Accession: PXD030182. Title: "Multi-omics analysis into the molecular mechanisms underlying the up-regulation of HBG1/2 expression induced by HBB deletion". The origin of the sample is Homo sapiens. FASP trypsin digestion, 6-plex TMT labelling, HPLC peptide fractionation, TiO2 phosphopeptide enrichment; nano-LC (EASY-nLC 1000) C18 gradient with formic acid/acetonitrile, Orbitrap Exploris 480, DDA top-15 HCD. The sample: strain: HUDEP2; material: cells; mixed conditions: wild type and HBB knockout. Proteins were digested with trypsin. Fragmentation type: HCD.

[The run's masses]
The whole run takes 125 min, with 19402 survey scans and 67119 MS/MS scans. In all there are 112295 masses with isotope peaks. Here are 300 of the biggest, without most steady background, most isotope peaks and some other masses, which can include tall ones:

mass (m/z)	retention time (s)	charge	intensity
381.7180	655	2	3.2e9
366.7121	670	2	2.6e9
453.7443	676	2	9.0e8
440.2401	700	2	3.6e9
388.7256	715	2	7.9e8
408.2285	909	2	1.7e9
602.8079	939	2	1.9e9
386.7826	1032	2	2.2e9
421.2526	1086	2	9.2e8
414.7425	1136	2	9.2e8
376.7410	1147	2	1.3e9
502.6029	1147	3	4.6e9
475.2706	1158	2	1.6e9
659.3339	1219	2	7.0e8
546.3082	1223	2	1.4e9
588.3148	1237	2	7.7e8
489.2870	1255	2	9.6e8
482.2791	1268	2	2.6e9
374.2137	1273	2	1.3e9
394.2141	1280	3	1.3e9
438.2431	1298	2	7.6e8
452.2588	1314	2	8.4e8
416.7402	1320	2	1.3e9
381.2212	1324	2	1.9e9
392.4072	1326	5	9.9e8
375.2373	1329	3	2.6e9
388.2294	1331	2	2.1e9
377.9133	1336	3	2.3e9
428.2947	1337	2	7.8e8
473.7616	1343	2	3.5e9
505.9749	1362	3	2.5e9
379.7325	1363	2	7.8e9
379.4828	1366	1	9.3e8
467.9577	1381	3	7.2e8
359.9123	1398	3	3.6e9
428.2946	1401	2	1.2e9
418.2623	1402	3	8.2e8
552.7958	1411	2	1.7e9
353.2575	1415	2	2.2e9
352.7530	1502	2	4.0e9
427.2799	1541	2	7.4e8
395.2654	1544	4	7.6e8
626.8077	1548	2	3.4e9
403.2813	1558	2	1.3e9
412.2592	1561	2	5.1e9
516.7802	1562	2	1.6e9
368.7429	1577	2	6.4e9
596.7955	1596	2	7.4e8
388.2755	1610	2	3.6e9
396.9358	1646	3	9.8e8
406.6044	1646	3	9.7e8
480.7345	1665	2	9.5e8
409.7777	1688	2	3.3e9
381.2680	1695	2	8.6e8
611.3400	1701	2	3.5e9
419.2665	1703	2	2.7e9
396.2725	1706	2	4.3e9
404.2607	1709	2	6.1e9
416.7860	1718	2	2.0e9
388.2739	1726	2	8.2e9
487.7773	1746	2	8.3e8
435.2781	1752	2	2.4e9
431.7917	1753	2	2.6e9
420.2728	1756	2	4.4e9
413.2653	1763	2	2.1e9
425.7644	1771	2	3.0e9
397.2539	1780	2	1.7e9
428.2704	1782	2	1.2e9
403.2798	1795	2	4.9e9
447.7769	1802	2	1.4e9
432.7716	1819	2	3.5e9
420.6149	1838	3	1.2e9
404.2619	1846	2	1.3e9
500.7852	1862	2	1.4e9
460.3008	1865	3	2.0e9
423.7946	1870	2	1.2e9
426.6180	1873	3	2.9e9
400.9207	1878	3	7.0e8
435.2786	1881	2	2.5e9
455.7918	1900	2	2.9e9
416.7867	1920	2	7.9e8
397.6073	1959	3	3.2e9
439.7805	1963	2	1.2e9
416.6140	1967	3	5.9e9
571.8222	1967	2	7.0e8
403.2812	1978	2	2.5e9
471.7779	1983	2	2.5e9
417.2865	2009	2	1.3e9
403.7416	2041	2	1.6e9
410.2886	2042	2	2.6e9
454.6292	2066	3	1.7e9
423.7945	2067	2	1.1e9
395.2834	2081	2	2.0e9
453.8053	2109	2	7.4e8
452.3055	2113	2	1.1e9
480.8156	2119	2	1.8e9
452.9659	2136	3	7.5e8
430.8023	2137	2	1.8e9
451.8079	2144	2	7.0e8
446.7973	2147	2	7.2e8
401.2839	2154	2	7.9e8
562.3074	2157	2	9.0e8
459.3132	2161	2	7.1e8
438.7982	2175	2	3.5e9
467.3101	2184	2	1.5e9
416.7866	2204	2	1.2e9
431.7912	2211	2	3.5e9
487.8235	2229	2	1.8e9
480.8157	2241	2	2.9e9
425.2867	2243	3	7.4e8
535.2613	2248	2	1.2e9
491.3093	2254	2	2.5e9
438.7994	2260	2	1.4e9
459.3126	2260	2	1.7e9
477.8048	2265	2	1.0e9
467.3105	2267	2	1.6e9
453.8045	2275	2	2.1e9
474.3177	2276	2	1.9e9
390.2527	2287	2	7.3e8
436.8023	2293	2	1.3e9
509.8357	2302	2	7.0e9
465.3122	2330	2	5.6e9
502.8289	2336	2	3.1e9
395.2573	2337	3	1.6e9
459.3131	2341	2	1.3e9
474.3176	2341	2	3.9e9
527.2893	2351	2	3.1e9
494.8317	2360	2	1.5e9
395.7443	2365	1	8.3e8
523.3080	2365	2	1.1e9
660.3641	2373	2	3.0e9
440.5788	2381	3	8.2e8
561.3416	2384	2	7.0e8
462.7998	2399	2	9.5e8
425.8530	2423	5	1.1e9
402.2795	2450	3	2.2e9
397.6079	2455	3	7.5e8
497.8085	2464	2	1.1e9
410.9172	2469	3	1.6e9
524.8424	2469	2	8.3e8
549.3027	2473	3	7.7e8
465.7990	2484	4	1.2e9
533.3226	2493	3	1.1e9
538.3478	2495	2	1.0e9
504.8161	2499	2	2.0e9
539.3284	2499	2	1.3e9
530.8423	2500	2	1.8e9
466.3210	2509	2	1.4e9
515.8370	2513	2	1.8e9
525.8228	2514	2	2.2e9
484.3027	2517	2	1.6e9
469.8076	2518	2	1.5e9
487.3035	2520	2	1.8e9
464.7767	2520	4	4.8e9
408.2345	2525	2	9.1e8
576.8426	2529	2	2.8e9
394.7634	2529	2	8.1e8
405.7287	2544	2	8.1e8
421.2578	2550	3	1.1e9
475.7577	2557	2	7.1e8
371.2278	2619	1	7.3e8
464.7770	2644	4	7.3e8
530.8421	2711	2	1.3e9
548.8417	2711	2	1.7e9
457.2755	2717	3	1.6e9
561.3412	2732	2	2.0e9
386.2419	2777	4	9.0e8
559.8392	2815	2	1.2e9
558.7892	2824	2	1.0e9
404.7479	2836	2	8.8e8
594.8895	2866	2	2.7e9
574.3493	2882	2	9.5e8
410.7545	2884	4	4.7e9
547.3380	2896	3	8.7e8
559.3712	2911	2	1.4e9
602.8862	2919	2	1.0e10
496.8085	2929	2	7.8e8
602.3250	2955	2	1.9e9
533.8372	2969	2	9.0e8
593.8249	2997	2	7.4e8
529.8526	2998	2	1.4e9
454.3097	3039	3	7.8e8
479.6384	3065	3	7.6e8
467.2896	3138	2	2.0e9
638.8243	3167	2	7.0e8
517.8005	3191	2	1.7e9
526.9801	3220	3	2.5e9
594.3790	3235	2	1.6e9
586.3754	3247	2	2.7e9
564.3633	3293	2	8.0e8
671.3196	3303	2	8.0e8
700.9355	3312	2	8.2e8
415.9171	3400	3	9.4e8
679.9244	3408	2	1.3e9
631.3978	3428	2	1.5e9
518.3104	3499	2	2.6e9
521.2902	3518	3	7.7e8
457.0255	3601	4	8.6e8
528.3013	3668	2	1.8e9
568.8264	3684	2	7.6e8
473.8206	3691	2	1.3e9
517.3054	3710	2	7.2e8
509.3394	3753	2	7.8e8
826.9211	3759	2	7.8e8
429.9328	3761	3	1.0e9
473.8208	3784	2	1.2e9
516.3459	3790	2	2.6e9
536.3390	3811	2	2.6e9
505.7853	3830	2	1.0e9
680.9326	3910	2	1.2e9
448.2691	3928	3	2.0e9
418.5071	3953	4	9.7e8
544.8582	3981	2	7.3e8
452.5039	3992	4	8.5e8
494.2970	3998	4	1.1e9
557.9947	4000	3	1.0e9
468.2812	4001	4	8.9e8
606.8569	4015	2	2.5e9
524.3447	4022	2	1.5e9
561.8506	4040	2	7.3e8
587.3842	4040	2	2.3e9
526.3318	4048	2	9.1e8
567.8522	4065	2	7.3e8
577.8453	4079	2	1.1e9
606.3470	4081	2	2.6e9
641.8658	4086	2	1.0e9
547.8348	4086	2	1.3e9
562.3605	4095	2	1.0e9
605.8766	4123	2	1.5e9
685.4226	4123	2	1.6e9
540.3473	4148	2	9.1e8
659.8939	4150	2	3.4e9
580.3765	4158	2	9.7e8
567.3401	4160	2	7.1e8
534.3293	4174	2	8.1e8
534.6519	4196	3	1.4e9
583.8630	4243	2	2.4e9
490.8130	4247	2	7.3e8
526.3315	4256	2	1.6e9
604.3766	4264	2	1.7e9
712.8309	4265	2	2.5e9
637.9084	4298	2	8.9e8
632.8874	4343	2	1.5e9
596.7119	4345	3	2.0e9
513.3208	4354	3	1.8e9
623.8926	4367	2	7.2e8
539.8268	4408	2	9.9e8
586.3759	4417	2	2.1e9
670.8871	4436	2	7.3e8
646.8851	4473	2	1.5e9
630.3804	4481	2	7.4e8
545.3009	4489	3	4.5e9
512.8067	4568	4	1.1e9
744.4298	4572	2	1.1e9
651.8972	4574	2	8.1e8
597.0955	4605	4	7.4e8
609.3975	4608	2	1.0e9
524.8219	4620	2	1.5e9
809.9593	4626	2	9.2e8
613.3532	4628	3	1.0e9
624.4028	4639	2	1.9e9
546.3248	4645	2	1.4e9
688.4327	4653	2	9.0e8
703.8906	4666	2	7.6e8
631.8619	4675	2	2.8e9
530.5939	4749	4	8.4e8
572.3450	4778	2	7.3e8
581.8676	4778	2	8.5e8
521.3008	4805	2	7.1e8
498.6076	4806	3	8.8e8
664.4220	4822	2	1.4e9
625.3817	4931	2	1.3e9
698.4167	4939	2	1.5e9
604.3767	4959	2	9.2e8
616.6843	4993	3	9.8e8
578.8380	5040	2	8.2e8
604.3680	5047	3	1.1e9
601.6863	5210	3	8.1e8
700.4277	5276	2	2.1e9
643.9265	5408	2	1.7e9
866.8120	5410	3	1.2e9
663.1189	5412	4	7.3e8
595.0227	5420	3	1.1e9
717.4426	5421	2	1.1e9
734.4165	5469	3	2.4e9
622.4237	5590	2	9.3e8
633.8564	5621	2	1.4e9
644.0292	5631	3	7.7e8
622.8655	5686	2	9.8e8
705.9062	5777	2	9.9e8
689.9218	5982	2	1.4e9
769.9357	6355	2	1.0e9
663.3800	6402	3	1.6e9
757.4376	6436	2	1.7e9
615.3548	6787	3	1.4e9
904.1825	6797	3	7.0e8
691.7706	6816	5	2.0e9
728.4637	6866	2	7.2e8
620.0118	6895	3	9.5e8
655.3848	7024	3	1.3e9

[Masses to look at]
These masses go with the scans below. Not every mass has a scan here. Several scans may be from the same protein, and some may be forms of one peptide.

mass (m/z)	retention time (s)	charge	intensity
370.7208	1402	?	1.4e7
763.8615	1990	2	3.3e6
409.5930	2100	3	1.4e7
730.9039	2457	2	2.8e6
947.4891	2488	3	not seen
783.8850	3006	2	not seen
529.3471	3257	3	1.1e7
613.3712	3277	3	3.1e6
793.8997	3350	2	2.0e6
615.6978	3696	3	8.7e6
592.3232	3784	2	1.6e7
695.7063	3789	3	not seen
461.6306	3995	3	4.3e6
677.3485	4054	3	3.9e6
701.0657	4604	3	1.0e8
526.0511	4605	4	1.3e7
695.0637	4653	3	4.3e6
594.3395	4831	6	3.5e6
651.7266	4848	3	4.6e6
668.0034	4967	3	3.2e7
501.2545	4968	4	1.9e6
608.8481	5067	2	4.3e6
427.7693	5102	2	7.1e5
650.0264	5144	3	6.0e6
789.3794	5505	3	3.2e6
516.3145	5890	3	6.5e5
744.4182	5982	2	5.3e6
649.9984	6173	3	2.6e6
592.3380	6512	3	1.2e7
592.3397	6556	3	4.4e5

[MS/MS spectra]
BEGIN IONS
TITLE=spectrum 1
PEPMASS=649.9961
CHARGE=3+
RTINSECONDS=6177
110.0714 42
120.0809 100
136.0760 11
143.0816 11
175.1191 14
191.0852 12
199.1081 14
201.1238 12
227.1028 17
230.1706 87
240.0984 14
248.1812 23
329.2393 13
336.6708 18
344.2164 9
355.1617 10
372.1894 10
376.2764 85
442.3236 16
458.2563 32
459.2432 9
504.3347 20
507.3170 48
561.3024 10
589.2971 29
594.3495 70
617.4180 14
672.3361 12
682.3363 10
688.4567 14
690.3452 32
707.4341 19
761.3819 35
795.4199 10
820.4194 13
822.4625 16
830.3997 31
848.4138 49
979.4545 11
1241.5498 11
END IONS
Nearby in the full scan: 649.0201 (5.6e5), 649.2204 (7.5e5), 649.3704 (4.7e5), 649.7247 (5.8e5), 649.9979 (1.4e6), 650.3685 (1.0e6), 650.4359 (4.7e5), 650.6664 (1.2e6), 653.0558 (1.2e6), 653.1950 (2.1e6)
Assignments: 120.08 [immonium F], 201.12 [int LS], 230.17 [tag ion], 344.22 [b(1)], 376.28 [y(1)], 458.26 [b(2)], 507.32 [y(2)], 561.30 [a(3)], 589.30 [b(3)], 594.35 [y(3)], 672.34 [b(4)-H2O], 690.35 [b(4)], 707.43 [y(4)], 761.38 [b(5)], 820.42 [a(6)], 822.46 [y(5)], 830.40 [b(6)-H2O], 848.41 [b(6)], 979.45 [b(7)], 1241.55 [b(9)]
Peptide: (+229.16)-NNMTASMFDLSMK(+229.16) - 99%
Protein: Rab11 family-interacting protein 1 (RAB11FIP1, Q6WKZ4) (or a close relative)

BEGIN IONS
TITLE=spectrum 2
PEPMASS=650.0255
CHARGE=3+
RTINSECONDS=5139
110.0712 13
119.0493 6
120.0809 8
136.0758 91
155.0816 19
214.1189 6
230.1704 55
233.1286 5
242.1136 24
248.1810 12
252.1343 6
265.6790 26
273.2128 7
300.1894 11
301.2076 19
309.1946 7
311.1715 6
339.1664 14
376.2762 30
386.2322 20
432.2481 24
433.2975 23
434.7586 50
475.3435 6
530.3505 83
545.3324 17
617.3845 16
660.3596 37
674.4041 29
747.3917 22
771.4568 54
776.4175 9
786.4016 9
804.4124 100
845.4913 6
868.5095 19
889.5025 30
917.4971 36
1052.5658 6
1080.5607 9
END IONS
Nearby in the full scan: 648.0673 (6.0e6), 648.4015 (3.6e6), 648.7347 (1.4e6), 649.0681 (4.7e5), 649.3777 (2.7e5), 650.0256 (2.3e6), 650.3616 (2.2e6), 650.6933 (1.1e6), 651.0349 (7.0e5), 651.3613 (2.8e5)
Assignments: 136.08 [immonium Y], 155.08 [int PG], 230.17 [tag ion], 242.11 [int PGS], 252.13 [int PPG], 265.68 [y(3)^2], 273.21 [a(1)], 300.19 [y(4)-H2O^2], 301.21 [b(1)], 309.19 [y(4)^2], 339.17 [int PPGS], 376.28 [y(1)], 386.23 [y(6)^2], 432.25 [b(2)], 433.30 [y(2)], 434.76 [y(7)^2], 530.35 [y(3)], 545.33 [b(3)], 617.38 [y(4)], 660.36 [b(4)], 674.40 [y(5)], 747.39 [b(5)], 771.46 [y(6)], 776.42 [a(6)], 786.40 [b(6)-H2O], 804.41 [b(6)], 868.51 [y(7)], 889.50 [a(7)], 917.50 [b(7)], 1052.57 [a(8)], 1080.56 [b(8)]
Peptide: (+229.16)-AMLDSGIYPPGSPGK(+229.16) - 99%
Protein: SNARE-associated protein Snapin (SNAPIN, O95295)

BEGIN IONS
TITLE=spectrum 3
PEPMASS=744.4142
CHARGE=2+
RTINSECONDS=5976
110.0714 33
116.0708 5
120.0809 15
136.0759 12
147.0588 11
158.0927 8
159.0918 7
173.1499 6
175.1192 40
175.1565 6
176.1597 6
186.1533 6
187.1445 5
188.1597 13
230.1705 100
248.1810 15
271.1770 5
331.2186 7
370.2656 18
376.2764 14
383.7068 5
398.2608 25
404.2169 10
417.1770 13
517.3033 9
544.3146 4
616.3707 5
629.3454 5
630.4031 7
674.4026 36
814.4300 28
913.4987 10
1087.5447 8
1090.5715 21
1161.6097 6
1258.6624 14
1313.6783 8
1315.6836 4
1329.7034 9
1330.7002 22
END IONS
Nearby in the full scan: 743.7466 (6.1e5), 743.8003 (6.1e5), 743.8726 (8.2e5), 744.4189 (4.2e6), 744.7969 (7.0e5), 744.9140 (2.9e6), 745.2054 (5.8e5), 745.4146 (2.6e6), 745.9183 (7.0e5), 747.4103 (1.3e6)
Assignments: 120.08 [immonium F], 158.09 [y(1)-NH3], 175.12 [y(1)], 230.17 [tag ion], 271.18 [y(2)-NH3], 370.27 [a(2)], 398.26 [b(2)], 417.18 [int PFGD], 674.40 [y(5)], 814.43 [b(6)], 913.50 [b(7)], 1087.54 [b(8)], 1090.57 [y(9)], 1161.61 [y(10)]
Peptide: [+229.1629]-PAPFGDVC[+71.0371]LLR - 85%
Protein: Centrosomal protein of 85 kDa (CEP85, Q6P2H3)

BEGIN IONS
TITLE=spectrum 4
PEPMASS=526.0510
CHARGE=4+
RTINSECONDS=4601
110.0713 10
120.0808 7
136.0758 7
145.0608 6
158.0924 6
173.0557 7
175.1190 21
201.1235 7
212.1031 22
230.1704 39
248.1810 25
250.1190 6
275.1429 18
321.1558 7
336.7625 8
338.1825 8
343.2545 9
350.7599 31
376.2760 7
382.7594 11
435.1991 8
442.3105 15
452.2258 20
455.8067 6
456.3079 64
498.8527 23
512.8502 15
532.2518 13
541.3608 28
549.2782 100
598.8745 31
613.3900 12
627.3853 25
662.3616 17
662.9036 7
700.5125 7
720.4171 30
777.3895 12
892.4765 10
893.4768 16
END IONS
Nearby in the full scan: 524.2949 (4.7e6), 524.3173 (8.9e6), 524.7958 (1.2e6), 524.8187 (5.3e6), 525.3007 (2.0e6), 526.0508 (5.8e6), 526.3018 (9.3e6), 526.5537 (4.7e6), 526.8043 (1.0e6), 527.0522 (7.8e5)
Assignments: 136.08 [immonium Y], 145.06 [int GN(+0.98)-CO], 158.09 [y(1)-NH3], 173.06 [int GN(+0.98)], 175.12 [y(1)], 212.10 [int PN], 230.17 [tag ion], 275.14 [y(4)^2], 321.16 [y(2)-NH3], 338.18 [y(2)], 343.25 [b(1)], 350.76 [b(2)^2], 435.20 [y(3)-NH3], 452.23 [y(3)], 456.31 [b(4)^2], 512.85 [b(5)^2], 532.25 [y(4)-NH3], 541.36 [b(6)^2], 549.28 [y(4)], 598.87 [b(7)^2], 627.39 [b(8)^2], 662.36 [y(5)], 662.90 [b(9)^2], 700.51 [b(2)], 720.42 [b(10)^2], 777.39 [y(6)]
Peptide: (+229.16)-LK(+229.16)PNLGN(+0.98)GADLPNYR - 98%
Protein: Nuclear migration protein nudC (NUDC, Q9Y266)

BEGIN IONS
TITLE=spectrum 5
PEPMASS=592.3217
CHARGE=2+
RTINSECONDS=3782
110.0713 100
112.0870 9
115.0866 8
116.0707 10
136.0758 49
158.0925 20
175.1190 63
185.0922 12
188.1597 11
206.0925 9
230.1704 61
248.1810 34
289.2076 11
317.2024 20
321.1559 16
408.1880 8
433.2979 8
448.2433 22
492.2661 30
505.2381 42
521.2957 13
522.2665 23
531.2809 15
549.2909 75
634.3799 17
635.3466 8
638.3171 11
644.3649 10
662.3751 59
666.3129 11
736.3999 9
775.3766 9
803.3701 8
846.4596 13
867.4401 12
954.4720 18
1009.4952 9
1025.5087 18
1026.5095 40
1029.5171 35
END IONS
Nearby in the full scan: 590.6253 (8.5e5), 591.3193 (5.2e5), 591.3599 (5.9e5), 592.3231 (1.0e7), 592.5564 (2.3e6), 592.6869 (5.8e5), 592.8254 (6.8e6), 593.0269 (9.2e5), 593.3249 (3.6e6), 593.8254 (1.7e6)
Assignments: 112.09 [immonium R-NH3], 136.08 [immonium Y], 158.09 [y(1)-NH3], 175.12 [y(1)], 185.09 [int PS], 230.17 [tag ion], 289.21 [a(1)], 317.20 [b(1)], 321.16 [y(2)-NH3], 408.19 [y(3)-NH3], 448.24 [b(2)], 505.24 [y(4)-NH3], 521.30 [a(3)], 522.27 [y(4)], 531.28 [b(3)-H2O], 549.29 [b(3)], 634.38 [a(4)], 635.35 [y(5)], 644.36 [b(4)-H2O], 662.38 [b(4)], 736.40 [y(6)], 846.46 [b(6)], 867.44 [y(7)]
Peptide: (+229.16)-SMTLPSYR - 99%
Protein: Rab11 family-interacting protein 1 (RAB11FIP1, Q6WKZ4)

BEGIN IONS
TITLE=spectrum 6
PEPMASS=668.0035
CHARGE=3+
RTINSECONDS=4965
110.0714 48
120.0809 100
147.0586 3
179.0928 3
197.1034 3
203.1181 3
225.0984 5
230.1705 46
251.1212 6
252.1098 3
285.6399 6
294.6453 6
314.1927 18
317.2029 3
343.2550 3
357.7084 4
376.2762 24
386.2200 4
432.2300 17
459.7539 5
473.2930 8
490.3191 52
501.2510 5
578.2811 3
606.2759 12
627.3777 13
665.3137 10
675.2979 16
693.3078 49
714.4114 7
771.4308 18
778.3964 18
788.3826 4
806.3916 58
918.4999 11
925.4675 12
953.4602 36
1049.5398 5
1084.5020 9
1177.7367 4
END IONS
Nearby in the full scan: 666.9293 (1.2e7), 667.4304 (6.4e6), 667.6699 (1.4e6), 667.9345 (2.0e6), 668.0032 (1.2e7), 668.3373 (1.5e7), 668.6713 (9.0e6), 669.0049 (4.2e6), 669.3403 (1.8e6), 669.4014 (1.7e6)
Assignments: 110.07 [immonium H], 120.08 [immonium F], 197.10 [int SH-CO], 225.10 [int SH], 230.17 [tag ion], 252.11 [int HN], 314.19 [y(3)^2], 317.20 [b(1)], 357.71 [y(4)^2], 376.28 [y(1)], 386.22 [y(5)^2], 432.23 [b(2)], 459.75 [y(6)^2], 473.29 [y(2)-NH3], 490.32 [y(2)], 578.28 [a(3)], 606.28 [b(3)], 627.38 [y(3)], 665.31 [a(4)], 675.30 [b(4)-H2O], 693.31 [b(4)], 714.41 [y(4)], 771.43 [y(5)], 778.40 [a(5)], 788.38 [b(5)-H2O], 806.39 [b(5)], 918.50 [y(6)], 925.47 [a(6)], 953.46 [b(6)], 1049.54 [y(7)], 1084.50 [b(7)]
Peptide: [+229.1629]-SDC[+71.0371]SLFMFGSHNK[+229.1629] - 90%
Protein: Ribosome production factor 2 homolog (RPF2, Q9H7B2)

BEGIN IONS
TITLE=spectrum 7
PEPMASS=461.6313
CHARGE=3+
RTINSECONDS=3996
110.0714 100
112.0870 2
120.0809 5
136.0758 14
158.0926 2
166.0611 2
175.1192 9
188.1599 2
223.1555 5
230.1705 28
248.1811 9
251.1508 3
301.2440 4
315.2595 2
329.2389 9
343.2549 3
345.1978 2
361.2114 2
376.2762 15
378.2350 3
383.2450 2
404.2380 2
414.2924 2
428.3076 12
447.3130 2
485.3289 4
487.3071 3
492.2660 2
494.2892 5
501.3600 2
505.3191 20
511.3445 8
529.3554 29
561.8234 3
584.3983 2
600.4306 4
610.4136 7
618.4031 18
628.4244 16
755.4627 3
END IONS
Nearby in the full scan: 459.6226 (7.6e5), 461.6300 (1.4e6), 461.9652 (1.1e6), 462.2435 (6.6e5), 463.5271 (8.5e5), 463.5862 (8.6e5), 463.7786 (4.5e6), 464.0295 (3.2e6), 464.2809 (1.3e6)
Assignments: 110.07 [immonium H], 223.16 [int HL-CO], 230.17 [tag ion], 251.15 [int HL], 301.24 [a(1)], 329.24 [b(1)], 376.28 [y(1)], 378.24 [y(4)^2], 383.25 [b(5)^2], 428.31 [b(2)], 487.31 [y(2)-H2O], 501.36 [a(3)], 505.32 [y(2)], 511.34 [b(3)-H2O], 529.36 [b(3)], 600.43 [a(4)], 610.41 [b(4)-H2O], 618.40 [y(3)], 628.42 [b(4)], 755.46 [y(4)]
Peptide: (+229.16)-VVTVHLEK(+229.16) - 99%
Protein: Nuclear migration protein nudC (NUDC, Q9Y266)

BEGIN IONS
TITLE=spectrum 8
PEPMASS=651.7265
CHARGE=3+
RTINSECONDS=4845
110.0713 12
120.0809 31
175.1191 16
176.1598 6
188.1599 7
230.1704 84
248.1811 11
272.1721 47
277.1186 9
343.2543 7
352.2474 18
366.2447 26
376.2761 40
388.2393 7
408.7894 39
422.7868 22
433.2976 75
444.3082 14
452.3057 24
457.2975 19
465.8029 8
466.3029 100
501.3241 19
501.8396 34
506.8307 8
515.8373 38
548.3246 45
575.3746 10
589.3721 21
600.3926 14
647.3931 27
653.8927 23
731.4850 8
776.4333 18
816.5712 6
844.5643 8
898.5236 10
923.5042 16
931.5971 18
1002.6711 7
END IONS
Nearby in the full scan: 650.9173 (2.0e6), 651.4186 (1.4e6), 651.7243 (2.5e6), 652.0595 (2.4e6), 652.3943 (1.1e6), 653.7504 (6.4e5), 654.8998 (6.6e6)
Assignments: 120.08 [immonium F], 230.17 [tag ion], 277.12 [int FE], 366.24 [b(3)^2], 376.28 [y(1)], 422.79 [b(4)^2], 433.30 [y(2)], 457.30 [b(5)-H2O^2], 466.30 [b(5)^2], 506.83 [b(6)-H2O^2], 515.84 [b(6)^2], 548.32 [y(3)], 589.37 [b(7)^2], 647.39 [y(4)], 653.89 [b(8)^2], 731.49 [b(3)], 776.43 [y(5)], 816.57 [a(4)], 844.56 [b(4)], 923.50 [y(6)], 931.60 [b(5)]
Peptide: (+229.16)-K(+229.16)GSISVFEVDGK(+229.16) - 99%
Protein: Histone acetyltransferase KAT7 (KAT7, O95251)

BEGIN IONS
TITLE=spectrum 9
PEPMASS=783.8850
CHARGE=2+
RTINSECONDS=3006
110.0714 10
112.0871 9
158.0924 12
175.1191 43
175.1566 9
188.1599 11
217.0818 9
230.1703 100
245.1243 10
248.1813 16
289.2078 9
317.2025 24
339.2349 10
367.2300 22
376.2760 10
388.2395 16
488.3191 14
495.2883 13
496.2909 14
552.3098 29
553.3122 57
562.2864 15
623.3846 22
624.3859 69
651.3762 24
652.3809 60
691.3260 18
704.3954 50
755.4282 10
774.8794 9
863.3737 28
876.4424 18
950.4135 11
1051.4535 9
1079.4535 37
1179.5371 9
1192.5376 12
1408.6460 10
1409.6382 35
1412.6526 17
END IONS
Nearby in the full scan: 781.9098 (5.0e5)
Assignments: 112.09 [immonium R-NH3], 158.09 [y(1)-NH3], 175.12 [y(1)], 230.17 [tag ion], 245.12 [y(2)-NH3], 289.21 [a(1)], 317.20 [b(1)], 388.24 [b(2)], 488.32 [y(4)], 562.29 [b(3)], 691.33 [b(4)], 704.40 [y(6)], 774.88 [p-H2O^2], 863.37 [b(6)], 876.44 [y(8)], 950.41 [b(7)], 1051.45 [a(8)], 1079.45 [b(8)], 1179.54 [y(10)], 1192.54 [b(9)]
Peptide: [+229.1629]-SAC[+71.0371]EGDSELLSR - 90%
Protein: Krev interaction trapped protein 1 (KRIT1, O00522)

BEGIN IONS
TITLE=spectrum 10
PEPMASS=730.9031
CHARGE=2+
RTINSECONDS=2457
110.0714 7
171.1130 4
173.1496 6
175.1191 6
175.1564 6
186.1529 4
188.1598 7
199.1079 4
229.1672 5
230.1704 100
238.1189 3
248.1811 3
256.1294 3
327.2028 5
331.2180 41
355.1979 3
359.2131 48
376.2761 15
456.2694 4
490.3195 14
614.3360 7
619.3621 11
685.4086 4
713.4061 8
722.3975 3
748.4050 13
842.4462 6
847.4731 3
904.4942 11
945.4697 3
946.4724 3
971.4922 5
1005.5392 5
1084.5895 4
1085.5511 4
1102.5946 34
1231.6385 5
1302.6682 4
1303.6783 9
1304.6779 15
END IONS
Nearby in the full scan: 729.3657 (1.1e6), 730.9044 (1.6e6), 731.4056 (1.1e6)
Assignments: 171.11 [int PT-CO], 199.11 [int PT], 230.17 [tag ion], 238.12 [int PTG-H2O], 256.13 [int PTG], 331.22 [a(1)], 355.20 [int PTGV], 359.21 [b(1)], 376.28 [y(1)], 456.27 [b(2)], 490.32 [y(2)], 614.34 [b(4)], 619.36 [y(3)], 685.41 [a(5)], 713.41 [b(5)], 722.40 [p-NH3^2], 748.41 [y(4)], 842.45 [b(6)], 847.47 [y(5)], 904.49 [y(6)], 971.49 [b(7)], 1005.54 [y(7)], 1084.59 [y(8)-H2O], 1102.59 [y(8)]
Peptide: (+229.16)-EPTGVEENK(+229.16) - 99%
Protein: E3 ubiquitin-protein ligase RBBP6 (RBBP6, Q7Z6E9)

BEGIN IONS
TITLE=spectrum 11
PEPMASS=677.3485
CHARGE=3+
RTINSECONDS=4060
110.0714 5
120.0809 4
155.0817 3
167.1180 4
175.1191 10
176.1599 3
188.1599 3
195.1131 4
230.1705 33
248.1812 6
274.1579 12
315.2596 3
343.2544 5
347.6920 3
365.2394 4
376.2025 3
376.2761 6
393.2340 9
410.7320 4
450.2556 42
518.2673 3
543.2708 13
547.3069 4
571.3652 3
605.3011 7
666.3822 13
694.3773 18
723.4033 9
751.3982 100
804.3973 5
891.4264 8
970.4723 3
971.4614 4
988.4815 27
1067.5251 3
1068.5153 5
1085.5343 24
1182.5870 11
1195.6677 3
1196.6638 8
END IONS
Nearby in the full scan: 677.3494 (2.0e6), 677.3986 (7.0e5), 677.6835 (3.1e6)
Assignments: 120.08 [immonium F], 155.08 [int GP], 167.12 [int PP-CO], 175.12 [y(1)], 195.11 [int PP], 230.17 [tag ion], 365.24 [a(1)], 393.23 [b(1)], 450.26 [b(2)], 518.27 [y(5)], 543.27 [y(11)^2], 547.31 [b(3)], 605.30 [y(6)], 666.38 [a(4)], 694.38 [b(4)], 723.40 [a(5)], 751.40 [b(5)], 804.40 [y(8)], 891.43 [y(9)], 970.47 [y(10)-H2O], 971.46 [y(10)-NH3], 988.48 [y(10)], 1067.53 [y(11)-H2O], 1068.52 [y(11)-NH3], 1085.53 [y(11)], 1182.59 [y(12)]
Peptide: (+229.16)-YGPFGPPPPSQASSGQAR - 99%
Protein: Wilms tumor protein (WT1, P19544)

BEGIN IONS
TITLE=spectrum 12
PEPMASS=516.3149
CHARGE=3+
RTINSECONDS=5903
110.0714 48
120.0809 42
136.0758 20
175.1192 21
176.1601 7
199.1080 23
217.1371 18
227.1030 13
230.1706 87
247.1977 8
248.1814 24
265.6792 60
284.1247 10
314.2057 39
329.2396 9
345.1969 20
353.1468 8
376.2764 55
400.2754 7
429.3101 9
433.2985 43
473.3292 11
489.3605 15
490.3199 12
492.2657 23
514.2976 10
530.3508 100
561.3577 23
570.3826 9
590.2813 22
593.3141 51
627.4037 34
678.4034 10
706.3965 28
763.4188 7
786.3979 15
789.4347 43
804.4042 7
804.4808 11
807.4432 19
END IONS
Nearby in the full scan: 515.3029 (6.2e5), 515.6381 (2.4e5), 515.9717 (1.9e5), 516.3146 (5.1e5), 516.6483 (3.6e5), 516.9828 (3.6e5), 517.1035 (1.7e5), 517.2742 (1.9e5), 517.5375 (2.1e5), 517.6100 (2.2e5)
Assignments: 120.08 [immonium F], 230.17 [tag ion], 265.68 [y(3)^2], 314.21 [y(4)^2], 345.20 [b(1)], 376.28 [y(1)], 433.30 [y(2)], 492.27 [b(2)], 530.35 [y(3)], 593.31 [b(3)], 627.40 [y(4)], 678.40 [a(4)], 706.40 [b(4)], 789.43 [b(5)-H2O], 807.44 [b(5)]
Peptide: (+229.16)-DFTLTLPPGK(+229.16) - 99%
Protein: Mitochondrial potassium channel ATP-binding subunit (ABCB8, Q9NUT2)

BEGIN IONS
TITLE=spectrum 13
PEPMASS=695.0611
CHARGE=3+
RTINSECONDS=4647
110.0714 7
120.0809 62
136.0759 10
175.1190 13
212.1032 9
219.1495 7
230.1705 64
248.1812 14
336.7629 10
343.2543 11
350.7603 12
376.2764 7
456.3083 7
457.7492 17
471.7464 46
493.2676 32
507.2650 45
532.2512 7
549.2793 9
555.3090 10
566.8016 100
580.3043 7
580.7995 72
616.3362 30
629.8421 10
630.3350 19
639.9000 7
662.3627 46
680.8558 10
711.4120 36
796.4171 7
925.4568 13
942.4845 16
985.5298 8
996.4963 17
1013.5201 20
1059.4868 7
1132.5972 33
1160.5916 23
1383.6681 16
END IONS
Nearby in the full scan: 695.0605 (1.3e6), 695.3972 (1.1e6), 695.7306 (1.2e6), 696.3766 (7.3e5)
Against scan 4, this peptide measures about 18.01 Da lighter. Recurring here: that scan's b(1), b(2)^2, b(4)^2, y(1), y(4) and y(5). Shifted by that mass, divided by the ion's charge: that scan's b(10)^2 to 711.41.
Assignments: 136.08 [immonium Y], 175.12 [y(1)], 230.17 [tag ion], 343.25 [b(1)], 350.76 [b(2)^2], 456.31 [b(4)^2], 532.25 [y(4)-NH3], 549.28 [y(4)], 662.36 [y(5)], 711.41 [b(10)^2], 1059.49 [y(10)], 1383.67 [y(13)]
Peptide: (+229.16)-LK(+229.16)PNLGN(-17.03)GADLPNYR - 65%
Protein: Nuclear migration protein nudC (NUDC, Q9Y266), if the peptide is right

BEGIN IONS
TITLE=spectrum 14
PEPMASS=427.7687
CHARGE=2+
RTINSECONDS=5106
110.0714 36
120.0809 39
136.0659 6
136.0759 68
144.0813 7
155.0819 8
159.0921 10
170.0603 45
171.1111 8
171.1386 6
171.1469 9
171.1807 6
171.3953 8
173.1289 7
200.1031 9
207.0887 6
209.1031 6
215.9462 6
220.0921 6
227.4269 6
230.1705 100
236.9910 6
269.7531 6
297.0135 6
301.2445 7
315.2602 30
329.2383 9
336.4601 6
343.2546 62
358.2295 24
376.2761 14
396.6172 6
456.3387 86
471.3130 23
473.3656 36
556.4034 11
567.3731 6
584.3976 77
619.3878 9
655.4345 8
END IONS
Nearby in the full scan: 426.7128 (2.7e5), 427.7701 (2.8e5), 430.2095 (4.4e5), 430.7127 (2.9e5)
Assignments: none
Peptide: no peptide assigned

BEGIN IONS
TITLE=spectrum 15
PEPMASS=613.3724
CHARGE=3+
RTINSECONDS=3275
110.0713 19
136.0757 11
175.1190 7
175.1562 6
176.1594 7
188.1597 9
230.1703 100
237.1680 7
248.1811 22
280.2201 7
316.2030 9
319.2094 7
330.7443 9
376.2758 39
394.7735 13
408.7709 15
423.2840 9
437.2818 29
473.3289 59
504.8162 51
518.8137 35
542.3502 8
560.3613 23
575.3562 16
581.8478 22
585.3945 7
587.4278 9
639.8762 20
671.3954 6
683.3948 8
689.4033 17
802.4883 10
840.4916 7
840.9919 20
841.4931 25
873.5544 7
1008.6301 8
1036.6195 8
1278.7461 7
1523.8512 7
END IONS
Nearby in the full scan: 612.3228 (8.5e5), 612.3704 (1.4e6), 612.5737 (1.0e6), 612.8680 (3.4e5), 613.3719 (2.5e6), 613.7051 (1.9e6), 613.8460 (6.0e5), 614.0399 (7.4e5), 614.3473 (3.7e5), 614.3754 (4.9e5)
Assignments: 136.08 [immonium Y], 230.17 [tag ion], 237.17 [y(2)^2], 376.28 [y(1)], 408.77 [b(3)^2], 437.28 [b(4)^2], 473.33 [y(2)], 518.81 [b(5)^2], 542.35 [y(3)-H2O], 560.36 [y(3)], 575.36 [b(6)^2], 587.43 [b(1)], 639.88 [b(7)^2], 671.40 [y(4)-H2O], 683.39 [b(8)^2], 689.40 [y(4)], 802.49 [y(5)], 873.55 [b(4)], 1008.63 [a(5)], 1036.62 [b(5)], 1278.75 [b(7)]
Peptide: (+229.16)-K(+229.16)TQGYLESPK(+229.16) - 99%
Protein: Cyclic AMP-dependent transcription factor ATF-7 (ATF7, P17544)

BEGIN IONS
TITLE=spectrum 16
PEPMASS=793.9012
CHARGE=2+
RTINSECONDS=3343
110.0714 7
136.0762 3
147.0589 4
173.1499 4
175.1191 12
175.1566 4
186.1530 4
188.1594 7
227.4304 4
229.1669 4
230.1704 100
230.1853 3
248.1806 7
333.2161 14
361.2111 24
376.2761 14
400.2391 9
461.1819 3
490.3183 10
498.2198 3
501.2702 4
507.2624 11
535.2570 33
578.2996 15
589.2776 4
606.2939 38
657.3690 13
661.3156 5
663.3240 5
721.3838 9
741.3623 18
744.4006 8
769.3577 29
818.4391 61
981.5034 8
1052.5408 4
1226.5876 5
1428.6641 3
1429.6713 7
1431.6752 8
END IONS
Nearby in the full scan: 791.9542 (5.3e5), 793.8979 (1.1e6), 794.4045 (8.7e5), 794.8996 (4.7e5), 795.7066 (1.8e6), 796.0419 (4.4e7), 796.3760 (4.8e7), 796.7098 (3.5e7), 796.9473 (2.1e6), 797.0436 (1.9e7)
Assignments: 136.08 [immonium Y], 230.17 [tag ion], 333.22 [a(1)], 361.21 [b(1)], 376.28 [y(1)], 490.32 [y(2)], 507.26 [a(2)], 535.26 [b(2)], 578.30 [a(3)], 606.29 [b(3)], 721.38 [y(4)], 741.36 [a(4)], 769.36 [b(4)], 818.44 [y(5)], 981.50 [y(6)], 1052.54 [y(7)], 1226.59 [y(8)]
Peptide: [+229.1629]-MC[+71.0371]AYPGC[+71.0371]NK[+229.1629] - 90%
Protein: Wilms tumor protein (WT1, P19544)

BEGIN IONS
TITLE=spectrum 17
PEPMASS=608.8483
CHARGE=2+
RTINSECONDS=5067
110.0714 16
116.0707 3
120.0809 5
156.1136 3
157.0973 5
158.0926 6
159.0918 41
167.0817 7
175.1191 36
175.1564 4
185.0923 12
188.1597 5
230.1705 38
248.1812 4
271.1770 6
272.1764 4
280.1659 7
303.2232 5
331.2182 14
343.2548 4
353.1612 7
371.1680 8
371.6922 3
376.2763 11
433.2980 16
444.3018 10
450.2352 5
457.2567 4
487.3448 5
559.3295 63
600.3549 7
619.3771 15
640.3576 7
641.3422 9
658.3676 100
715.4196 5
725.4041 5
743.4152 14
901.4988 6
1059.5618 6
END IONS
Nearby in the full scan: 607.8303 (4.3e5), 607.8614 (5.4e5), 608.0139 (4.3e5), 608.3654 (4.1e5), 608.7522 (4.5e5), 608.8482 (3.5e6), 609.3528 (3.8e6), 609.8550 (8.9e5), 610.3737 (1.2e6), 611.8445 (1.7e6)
Assignments: 157.10 [int PS-CO], 158.09 [y(1)-NH3], 159.09 [immonium W], 167.08 [int PS-H2O], 175.12 [y(1)], 185.09 [int PS], 230.17 [tag ion], 271.18 [y(2)-NH3], 303.22 [a(1)], 331.22 [b(1)], 444.30 [b(2)], 457.26 [y(3)-NH3], 559.33 [b(3)], 640.36 [y(5)-H2O], 641.34 [y(5)-NH3], 658.37 [y(5)], 715.42 [a(5)], 725.40 [b(5)-H2O], 743.42 [b(5)]
Peptide: (+229.16)-TLDPSWLR - 99%
Protein: Mitochondrial potassium channel ATP-binding subunit (ABCB8, Q9NUT2)

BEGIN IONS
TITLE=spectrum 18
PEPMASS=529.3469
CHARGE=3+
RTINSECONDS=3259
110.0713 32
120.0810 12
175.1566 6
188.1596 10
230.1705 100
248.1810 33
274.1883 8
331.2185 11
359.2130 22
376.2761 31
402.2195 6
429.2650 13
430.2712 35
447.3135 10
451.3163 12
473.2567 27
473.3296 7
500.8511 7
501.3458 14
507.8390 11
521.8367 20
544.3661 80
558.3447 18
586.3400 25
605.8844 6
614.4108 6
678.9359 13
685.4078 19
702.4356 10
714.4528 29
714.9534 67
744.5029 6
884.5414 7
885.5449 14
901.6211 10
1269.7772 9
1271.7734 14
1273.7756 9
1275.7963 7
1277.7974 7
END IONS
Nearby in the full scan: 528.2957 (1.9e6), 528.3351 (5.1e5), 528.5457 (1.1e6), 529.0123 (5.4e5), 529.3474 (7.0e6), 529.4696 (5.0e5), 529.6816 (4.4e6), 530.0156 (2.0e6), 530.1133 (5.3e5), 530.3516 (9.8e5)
Assignments: 230.17 [tag ion], 331.22 [a(1)], 359.21 [b(1)], 376.28 [y(1)], 447.31 [y(2)], 451.32 [y(4)^2], 473.26 [b(2)], 500.85 [y(5)^2], 521.84 [b(5)^2], 544.37 [y(3)], 558.34 [a(3)], 586.34 [b(3)], 605.88 [b(7)^2], 614.41 [y(7)^2], 685.41 [b(4)], 901.62 [y(4)]
Peptide: (+229.16)-ENIVK(+229.16)PAK(+229.16) - 99%
Protein: E3 ubiquitin-protein ligase RBBP6 (RBBP6, Q7Z6E9)

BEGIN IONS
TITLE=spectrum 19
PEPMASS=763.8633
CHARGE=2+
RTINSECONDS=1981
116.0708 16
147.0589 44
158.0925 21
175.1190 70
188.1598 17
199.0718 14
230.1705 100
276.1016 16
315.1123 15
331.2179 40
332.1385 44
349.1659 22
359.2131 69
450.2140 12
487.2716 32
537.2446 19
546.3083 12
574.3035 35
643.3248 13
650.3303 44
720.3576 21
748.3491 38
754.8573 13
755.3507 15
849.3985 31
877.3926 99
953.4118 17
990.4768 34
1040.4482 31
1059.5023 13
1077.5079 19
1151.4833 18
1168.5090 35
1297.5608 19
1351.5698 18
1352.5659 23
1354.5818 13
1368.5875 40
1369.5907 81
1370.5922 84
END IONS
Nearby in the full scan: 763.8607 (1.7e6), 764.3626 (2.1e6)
Assignments: 158.09 [y(1)-NH3], 175.12 [y(1)], 230.17 [tag ion], 276.10 [int TC[+71.0371]], 331.22 [a(1)], 332.14 [y(2)-NH3], 349.17 [y(2)], 359.21 [b(1)], 450.21 [y(3)], 487.27 [b(2)], 537.24 [y(4)], 546.31 [a(3)], 574.30 [b(3)], 650.33 [y(5)], 720.36 [a(4)], 748.35 [b(4)], 754.86 [p-H2O^2], 755.35 [p-NH3^2], 849.40 [a(5)], 877.39 [b(5)], 953.41 [y(7)], 990.48 [b(6)], 1040.45 [y(8)], 1059.50 [b(7)-H2O], 1077.51 [b(7)], 1151.48 [y(9)-NH3], 1168.51 [y(9)]
Peptide: [+229.1629]-EQSC[+71.0371]ELSTC[+71.0371]R - 90%
Protein: Centrosomal protein of 85 kDa (CEP85, Q6P2H3)

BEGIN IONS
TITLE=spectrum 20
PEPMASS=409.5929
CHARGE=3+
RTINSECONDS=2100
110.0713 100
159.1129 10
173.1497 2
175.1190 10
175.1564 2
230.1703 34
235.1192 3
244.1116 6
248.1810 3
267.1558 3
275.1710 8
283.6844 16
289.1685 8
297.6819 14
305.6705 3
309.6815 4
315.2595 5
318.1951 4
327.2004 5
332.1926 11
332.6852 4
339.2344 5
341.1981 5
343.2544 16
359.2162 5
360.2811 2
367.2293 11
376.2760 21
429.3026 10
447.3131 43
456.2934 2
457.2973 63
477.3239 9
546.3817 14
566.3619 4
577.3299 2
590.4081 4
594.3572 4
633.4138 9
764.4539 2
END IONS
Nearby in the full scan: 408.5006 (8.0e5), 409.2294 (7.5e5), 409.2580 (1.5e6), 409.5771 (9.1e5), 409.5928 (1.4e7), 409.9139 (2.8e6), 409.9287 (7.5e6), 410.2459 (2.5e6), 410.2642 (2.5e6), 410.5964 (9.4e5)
Assignments: 110.07 [immonium H], 230.17 [tag ion], 289.17 [b(3)-NH3^2], 297.68 [b(3)^2], 315.26 [a(1)], 332.19 [b(4)-H2O^2], 332.69 [b(4)-NH3^2], 341.20 [b(4)^2], 343.25 [b(1)], 376.28 [y(1)], 429.30 [a(2)], 447.31 [y(2)], 457.30 [b(2)], 546.38 [y(3)], 566.36 [a(3)], 577.33 [b(3)-NH3], 594.36 [b(3)], 633.41 [y(4)]
Peptide: (+229.16)-LNHSVAK(+229.16) - 99%
Protein: SNARE-associated protein Snapin (SNAPIN, O95295)

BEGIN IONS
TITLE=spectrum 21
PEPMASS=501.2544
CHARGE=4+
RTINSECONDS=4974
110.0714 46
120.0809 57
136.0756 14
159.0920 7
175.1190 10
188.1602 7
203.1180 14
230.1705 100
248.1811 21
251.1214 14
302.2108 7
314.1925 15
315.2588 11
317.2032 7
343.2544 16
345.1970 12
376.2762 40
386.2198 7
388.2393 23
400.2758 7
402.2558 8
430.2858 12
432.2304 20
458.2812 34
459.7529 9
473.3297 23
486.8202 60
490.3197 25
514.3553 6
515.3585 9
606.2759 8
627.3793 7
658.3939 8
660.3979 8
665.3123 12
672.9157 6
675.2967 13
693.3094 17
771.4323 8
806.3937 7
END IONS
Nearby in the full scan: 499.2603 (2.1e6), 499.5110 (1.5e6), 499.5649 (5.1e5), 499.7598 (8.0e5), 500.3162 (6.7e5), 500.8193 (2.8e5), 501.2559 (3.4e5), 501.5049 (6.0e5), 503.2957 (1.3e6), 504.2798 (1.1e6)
Same neutral mass as scan 6, in a different charge state and at about the same time. The peaks in common include scan 6's b(5), y(1), y(2), y(3), y(3)^2, y(5), y(5)^2 and y(6)^2.
Assignments: 110.07 [immonium H], 120.08 [immonium F], 230.17 [tag ion], 314.19 [y(3)^2], 317.20 [b(1)], 376.28 [y(1)], 386.22 [y(5)^2], 432.23 [b(2)], 459.75 [y(6)^2], 490.32 [y(2)], 606.28 [b(3)], 627.38 [y(3)], 665.31 [a(4)], 675.30 [b(4)-H2O], 693.31 [b(4)], 771.43 [y(5)], 806.39 [b(5)]
Peptide: [+229.1629]-SDC[+71.0371]SLFMFGSHNK[+229.1629] - 90%
Protein: Ribosome production factor 2 homolog (RPF2, Q9H7B2)

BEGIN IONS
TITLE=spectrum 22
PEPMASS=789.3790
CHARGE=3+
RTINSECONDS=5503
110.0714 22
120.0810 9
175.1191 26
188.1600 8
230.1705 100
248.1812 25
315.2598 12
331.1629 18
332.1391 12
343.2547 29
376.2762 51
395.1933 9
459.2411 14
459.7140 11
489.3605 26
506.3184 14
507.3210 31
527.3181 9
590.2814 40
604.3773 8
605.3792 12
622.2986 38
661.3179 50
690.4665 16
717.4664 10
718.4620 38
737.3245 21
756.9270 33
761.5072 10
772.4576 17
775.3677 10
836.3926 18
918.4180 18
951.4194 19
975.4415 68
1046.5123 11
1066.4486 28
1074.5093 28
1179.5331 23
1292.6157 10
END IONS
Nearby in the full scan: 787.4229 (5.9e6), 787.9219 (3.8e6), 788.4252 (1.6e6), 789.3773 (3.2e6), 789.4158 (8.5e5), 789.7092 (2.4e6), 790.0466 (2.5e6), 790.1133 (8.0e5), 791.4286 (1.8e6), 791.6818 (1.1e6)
Assignments: 175.12 [y(1)], 230.17 [tag ion], 332.14 [y(2)-NH3], 459.24 [b(2)], 590.28 [b(3)], 622.30 [y(5)], 661.32 [b(4)], 737.32 [y(6)], 836.39 [y(7)], 918.42 [b(6)], 951.42 [y(8)], 975.44 [b(7)], 1046.51 [a(8)], 1066.45 [y(9)], 1074.51 [b(8)], 1179.53 [y(10)], 1292.62 [y(11)]
Peptide: [+229.1629]-DNMAQEGVILDDVDSSVC[+71.0371]R - 90%
Protein: N-terminal Xaa-Pro-Lys N-methyltransferase 1 (NTMT1, Q9BV86)

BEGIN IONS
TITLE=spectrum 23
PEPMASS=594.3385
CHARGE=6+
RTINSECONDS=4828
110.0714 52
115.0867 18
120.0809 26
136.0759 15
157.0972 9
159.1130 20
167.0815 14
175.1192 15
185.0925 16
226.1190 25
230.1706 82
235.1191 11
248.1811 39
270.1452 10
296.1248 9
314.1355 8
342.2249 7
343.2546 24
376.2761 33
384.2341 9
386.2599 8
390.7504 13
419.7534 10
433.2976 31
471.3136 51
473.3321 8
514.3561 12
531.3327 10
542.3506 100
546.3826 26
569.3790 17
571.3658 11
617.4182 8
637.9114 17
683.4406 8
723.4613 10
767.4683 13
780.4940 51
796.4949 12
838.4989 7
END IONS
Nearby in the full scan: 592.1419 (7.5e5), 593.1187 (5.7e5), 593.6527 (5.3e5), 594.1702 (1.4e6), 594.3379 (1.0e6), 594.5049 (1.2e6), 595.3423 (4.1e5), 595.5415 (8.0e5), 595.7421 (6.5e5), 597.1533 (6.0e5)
Assignments: 110.07 [immonium H], 120.08 [immonium F], 157.10 [int PS-CO], 167.08 [int PS-H2O], 185.09 [int PS], 226.12 [int PQ], 230.17 [tag ion], 235.12 [int PH], 270.15 [int TAP], 296.12 [int PSE-H2O], 314.14 [int PSE], 342.22 [y(4)^2], 343.25 [b(1)], 376.28 [y(1)], 390.75 [y(5)^2], 433.30 [y(2)], 471.31 [b(2)], 514.36 [a(3)], 531.33 [y(10)^3], 542.35 [b(3)], 546.38 [y(3)], 569.38 [y(6)^2], 637.91 [y(7)^2], 683.44 [y(4)], 767.47 [b(5)], 780.49 [y(5)], 796.49 [y(10)^2], 838.50 [b(6)]
Peptide: (+229.16)-LQAPQASVTAPSEQTTEFGIHK(+229.16)PHLGK(+229.16) with an M+1 precursor - 98%
Protein: Rab11 family-interacting protein 1 (RAB11FIP1, Q6WKZ4)

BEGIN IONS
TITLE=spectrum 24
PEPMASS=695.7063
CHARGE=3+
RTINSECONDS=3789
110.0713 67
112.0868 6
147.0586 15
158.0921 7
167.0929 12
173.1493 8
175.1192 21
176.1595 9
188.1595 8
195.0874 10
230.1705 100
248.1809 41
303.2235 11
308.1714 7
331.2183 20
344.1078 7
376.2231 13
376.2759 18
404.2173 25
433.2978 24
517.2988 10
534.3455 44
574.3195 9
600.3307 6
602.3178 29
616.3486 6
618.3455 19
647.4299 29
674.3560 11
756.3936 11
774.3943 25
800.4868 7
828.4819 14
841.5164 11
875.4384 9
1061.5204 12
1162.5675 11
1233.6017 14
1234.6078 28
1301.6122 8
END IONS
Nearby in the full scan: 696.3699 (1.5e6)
Assignments: 110.07 [immonium H], 230.17 [tag ion], 308.17 [int LGH], 376.22 [a(1)], 376.28 [y(1)], 404.22 [b(1)], 433.30 [y(2)], 534.35 [y(3)], 574.32 [a(3)], 602.32 [b(3)], 647.43 [y(4)], 756.39 [b(5)], 841.52 [y(6)], 1301.61 [b(10)]
Peptide: [+229.1629]-C[+71.0371]PTPGC[+71.0371]NSLGHLTGK[+229.1629] - 90%
Protein: Histone acetyltransferase KAT7 (KAT7, O95251)

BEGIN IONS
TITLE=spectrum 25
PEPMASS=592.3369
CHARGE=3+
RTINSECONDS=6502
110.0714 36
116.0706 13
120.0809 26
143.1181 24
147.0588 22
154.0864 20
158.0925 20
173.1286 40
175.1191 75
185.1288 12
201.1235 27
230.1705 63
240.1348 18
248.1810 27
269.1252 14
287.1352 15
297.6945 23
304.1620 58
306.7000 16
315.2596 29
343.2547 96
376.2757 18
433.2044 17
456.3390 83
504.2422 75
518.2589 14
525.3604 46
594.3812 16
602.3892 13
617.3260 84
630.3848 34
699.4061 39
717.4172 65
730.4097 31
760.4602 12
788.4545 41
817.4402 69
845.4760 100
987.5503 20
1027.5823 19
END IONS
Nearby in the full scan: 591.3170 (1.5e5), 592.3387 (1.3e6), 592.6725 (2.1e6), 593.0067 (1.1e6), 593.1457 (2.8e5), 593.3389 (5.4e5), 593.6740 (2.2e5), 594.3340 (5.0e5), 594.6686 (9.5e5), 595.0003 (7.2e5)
Assignments: 158.09 [y(1)-NH3], 173.13 [int LS-CO], 175.12 [y(1)], 185.13 [int LA], 201.12 [int LS], 230.17 [tag ion], 287.14 [y(2)-NH3], 304.16 [y(2)], 315.26 [a(1)], 343.25 [b(1)], 433.20 [y(3)], 456.34 [b(2)], 504.24 [y(4)], 602.39 [a(3)], 617.33 [y(5)], 630.38 [b(3)], 699.41 [b(4)-H2O], 717.42 [b(4)], 730.41 [y(6)], 760.46 [a(5)], 788.45 [b(5)], 817.44 [y(7)], 845.48 [b(6)], 987.55 [y(9)], 1027.58 [b(8)-H2O]
Peptide: [+229.1629]-IIC[+71.0371]SAGLSLLAEER - 90%
Protein: N-terminal Xaa-Pro-Lys N-methyltransferase 1 (NTMT1, Q9BV86)

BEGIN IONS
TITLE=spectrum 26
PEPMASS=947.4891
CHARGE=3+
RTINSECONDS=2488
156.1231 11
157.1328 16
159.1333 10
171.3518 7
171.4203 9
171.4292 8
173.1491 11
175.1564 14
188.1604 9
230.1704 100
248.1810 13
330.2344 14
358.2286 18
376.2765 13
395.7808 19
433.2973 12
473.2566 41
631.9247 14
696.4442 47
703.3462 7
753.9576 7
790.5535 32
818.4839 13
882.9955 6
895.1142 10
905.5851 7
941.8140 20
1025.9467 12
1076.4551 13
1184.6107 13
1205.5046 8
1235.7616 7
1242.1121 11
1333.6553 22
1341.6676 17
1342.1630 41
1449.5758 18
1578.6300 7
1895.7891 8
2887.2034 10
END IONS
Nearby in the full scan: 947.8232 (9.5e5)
Assignments: 230.17 [tag ion], 330.23 [a(1)], 358.23 [b(1)], 376.28 [y(1)], 395.78 [y(3)^2], 433.30 [y(2)], 473.26 [b(2)], 631.92 [y(5)^2], 696.44 [y(6)^2], 703.35 [b(4)], 753.96 [y(7)^2], 790.55 [y(3)], 818.48 [y(8)^2], 883.00 [y(9)^2], 905.59 [y(4)], 941.81 [p-NH3^3], 1025.95 [b(13)^2], 1076.46 [b(7)], 1184.61 [y(14)^2], 1205.50 [b(8)], 1242.11 [y(15)^2], 1449.58 [b(10)], 1578.63 [b(11)]
Peptide: (+229.16)-QDTEEDEEEDEK(+229.16)DK(+229.16)GK(+229.16) - 99%
Protein: Nuclear migration protein nudC (NUDC, Q9Y266)

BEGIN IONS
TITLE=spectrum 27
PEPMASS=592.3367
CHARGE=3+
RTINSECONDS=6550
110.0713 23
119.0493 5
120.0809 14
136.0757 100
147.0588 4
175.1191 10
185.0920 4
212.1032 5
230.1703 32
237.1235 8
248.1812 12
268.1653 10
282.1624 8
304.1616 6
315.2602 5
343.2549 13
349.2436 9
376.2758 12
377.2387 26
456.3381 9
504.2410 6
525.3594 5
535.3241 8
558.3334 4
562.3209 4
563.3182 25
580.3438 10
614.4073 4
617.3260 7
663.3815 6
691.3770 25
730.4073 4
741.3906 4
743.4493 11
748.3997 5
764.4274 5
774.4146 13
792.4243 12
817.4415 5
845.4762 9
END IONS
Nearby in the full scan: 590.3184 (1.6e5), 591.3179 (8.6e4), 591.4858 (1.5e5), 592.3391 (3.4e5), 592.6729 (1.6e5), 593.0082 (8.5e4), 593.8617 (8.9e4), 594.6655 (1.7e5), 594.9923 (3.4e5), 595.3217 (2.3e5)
The same precursor as scan 25. The peaks in common include scan 25's b(2), b(6), y(1), y(2), y(4), y(5), y(6) and y(7).
Assignments: 175.12 [y(1)], 230.17 [tag ion], 304.16 [y(2)], 315.26 [a(1)], 343.25 [b(1)], 456.34 [b(2)], 504.24 [y(4)], 617.33 [y(5)], 730.41 [y(6)], 817.44 [y(7)], 845.48 [b(6)]
Peptide: [+229.1629]-IIC[+71.0371]SAGLSLLAEER - 90%
Protein: N-terminal Xaa-Pro-Lys N-methyltransferase 1 (NTMT1, Q9BV86)

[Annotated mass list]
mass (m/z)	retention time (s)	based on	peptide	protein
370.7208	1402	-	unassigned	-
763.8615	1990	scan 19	[+229.1629]-EQSC[+71.0371]ELSTC[+71.0371]R	CEP85
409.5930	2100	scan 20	(+229.16)-LNHSVAK(+229.16)	SNAPIN
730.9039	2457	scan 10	(+229.16)-EPTGVEENK(+229.16)	RBBP6
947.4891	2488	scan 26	(+229.16)-QDTEEDEEEDEK(+229.16)DK(+229.16)GK(+229.16)	NUDC
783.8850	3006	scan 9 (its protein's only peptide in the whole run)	[+229.1629]-SAC[+71.0371]EGDSELLSR	KRIT1 (rests on one peptide)
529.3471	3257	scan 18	(+229.16)-ENIVK(+229.16)PAK(+229.16)	RBBP6
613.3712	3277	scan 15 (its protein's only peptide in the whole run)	(+229.16)-K(+229.16)TQGYLESPK(+229.16)	ATF7 (rests on one peptide)
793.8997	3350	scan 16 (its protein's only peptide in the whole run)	[+229.1629]-MC[+71.0371]AYPGC[+71.0371]NK[+229.1629]	WT1 (rests on one peptide)
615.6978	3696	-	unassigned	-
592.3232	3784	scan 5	(+229.16)-SMTLPSYR	RAB11FIP1
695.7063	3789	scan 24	[+229.1629]-C[+71.0371]PTPGC[+71.0371]NSLGHLTGK[+229.1629]	KAT7
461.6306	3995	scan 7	(+229.16)-VVTVHLEK(+229.16)	NUDC
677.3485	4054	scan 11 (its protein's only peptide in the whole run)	(+229.16)-YGPFGPPPPSQASSGQAR	WT1 (rests on one peptide)
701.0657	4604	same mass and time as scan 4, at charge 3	(+229.16)-LK(+229.16)PNLGN(+0.98)GADLPNYR	NUDC
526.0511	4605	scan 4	(+229.16)-LK(+229.16)PNLGN(+0.98)GADLPNYR	NUDC
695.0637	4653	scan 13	(+229.16)-LK(+229.16)PNLGN(-17.03)GADLPNYR (uncertain)	NUDC, if the peptide is right
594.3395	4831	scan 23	(+229.16)-LQAPQASVTAPSEQTTEFGIHK(+229.16)PHLGK(+229.16) with an M+1 precursor	RAB11FIP1
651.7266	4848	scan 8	(+229.16)-K(+229.16)GSISVFEVDGK(+229.16)	KAT7
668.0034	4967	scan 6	[+229.1629]-SDC[+71.0371]SLFMFGSHNK[+229.1629]	RPF2
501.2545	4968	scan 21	[+229.1629]-SDC[+71.0371]SLFMFGSHNK[+229.1629]	RPF2
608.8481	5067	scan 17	(+229.16)-TLDPSWLR	ABCB8
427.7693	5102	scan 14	unassigned	-
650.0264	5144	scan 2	(+229.16)-AMLDSGIYPPGSPGK(+229.16)	SNAPIN
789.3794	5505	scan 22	[+229.1629]-DNMAQEGVILDDVDSSVC[+71.0371]R	NTMT1
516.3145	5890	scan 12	(+229.16)-DFTLTLPPGK(+229.16)	ABCB8
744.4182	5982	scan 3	[+229.1629]-PAPFGDVC[+71.0371]LLR	CEP85
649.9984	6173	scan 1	(+229.16)-NNMTASMFDLSMK(+229.16)	RAB11FIP1 (or a close relative)
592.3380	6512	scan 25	[+229.1629]-IIC[+71.0371]SAGLSLLAEER	NTMT1
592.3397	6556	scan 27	[+229.1629]-IIC[+71.0371]SAGLSLLAEER	NTMT1

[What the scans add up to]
- Scans 1, 5 and 23: 3 peptides of Rab11 family-interacting protein 1 (RAB11FIP1, Q6WKZ4). These scans cover residues 151-163, 392-399 and 1032-1058 of its 1283 residues. 1 of the peptides could also come from a close relative.
- Scans 2 and 20: 2 peptides of SNARE-associated protein Snapin (SNAPIN, O95295). These scans cover residues 109-115 and 122-136 of its 136 residues.
- Scans 3 and 19: 2 peptides of Centrosomal protein of 85 kDa (CEP85, Q6P2H3). These scans cover residues 278-287 and 373-383 of its 762 residues.
- Scans 4, 7 and 26: 3 peptides of Nuclear migration protein nudC (NUDC, Q9Y266). These scans cover residues 143-173 and 240-247 of its 331 residues. Scan 13 may belong here too.
- Scans 8 and 24: 2 peptides of Histone acetyltransferase KAT7 (KAT7, O95251). These scans cover residues 185-199 and 401-412 of its 611 residues.
- Scans 10 and 18: 2 peptides of E3 ubiquitin-protein ligase RBBP6 (RBBP6, Q7Z6E9). These scans cover residues 962-970 and 1032-1039 of its 1792 residues.
- Scans 11 and 16: 2 peptides of Wilms tumor protein (WT1, P19544). These scans cover residues 109-126 and 324-332 of its 449 residues.
- Scans 12 and 17: 2 peptides of Mitochondrial potassium channel ATP-binding subunit (ABCB8, Q9NUT2). These scans cover residues 492-501 and 540-547 of its 735 residues.
- Scans 22, 25 and 27: 2 peptides of N-terminal Xaa-Pro-Lys N-methyltransferase 1 (NTMT1, Q9BV86). These scans cover residues 167-185 and 193-206 of its 223 residues.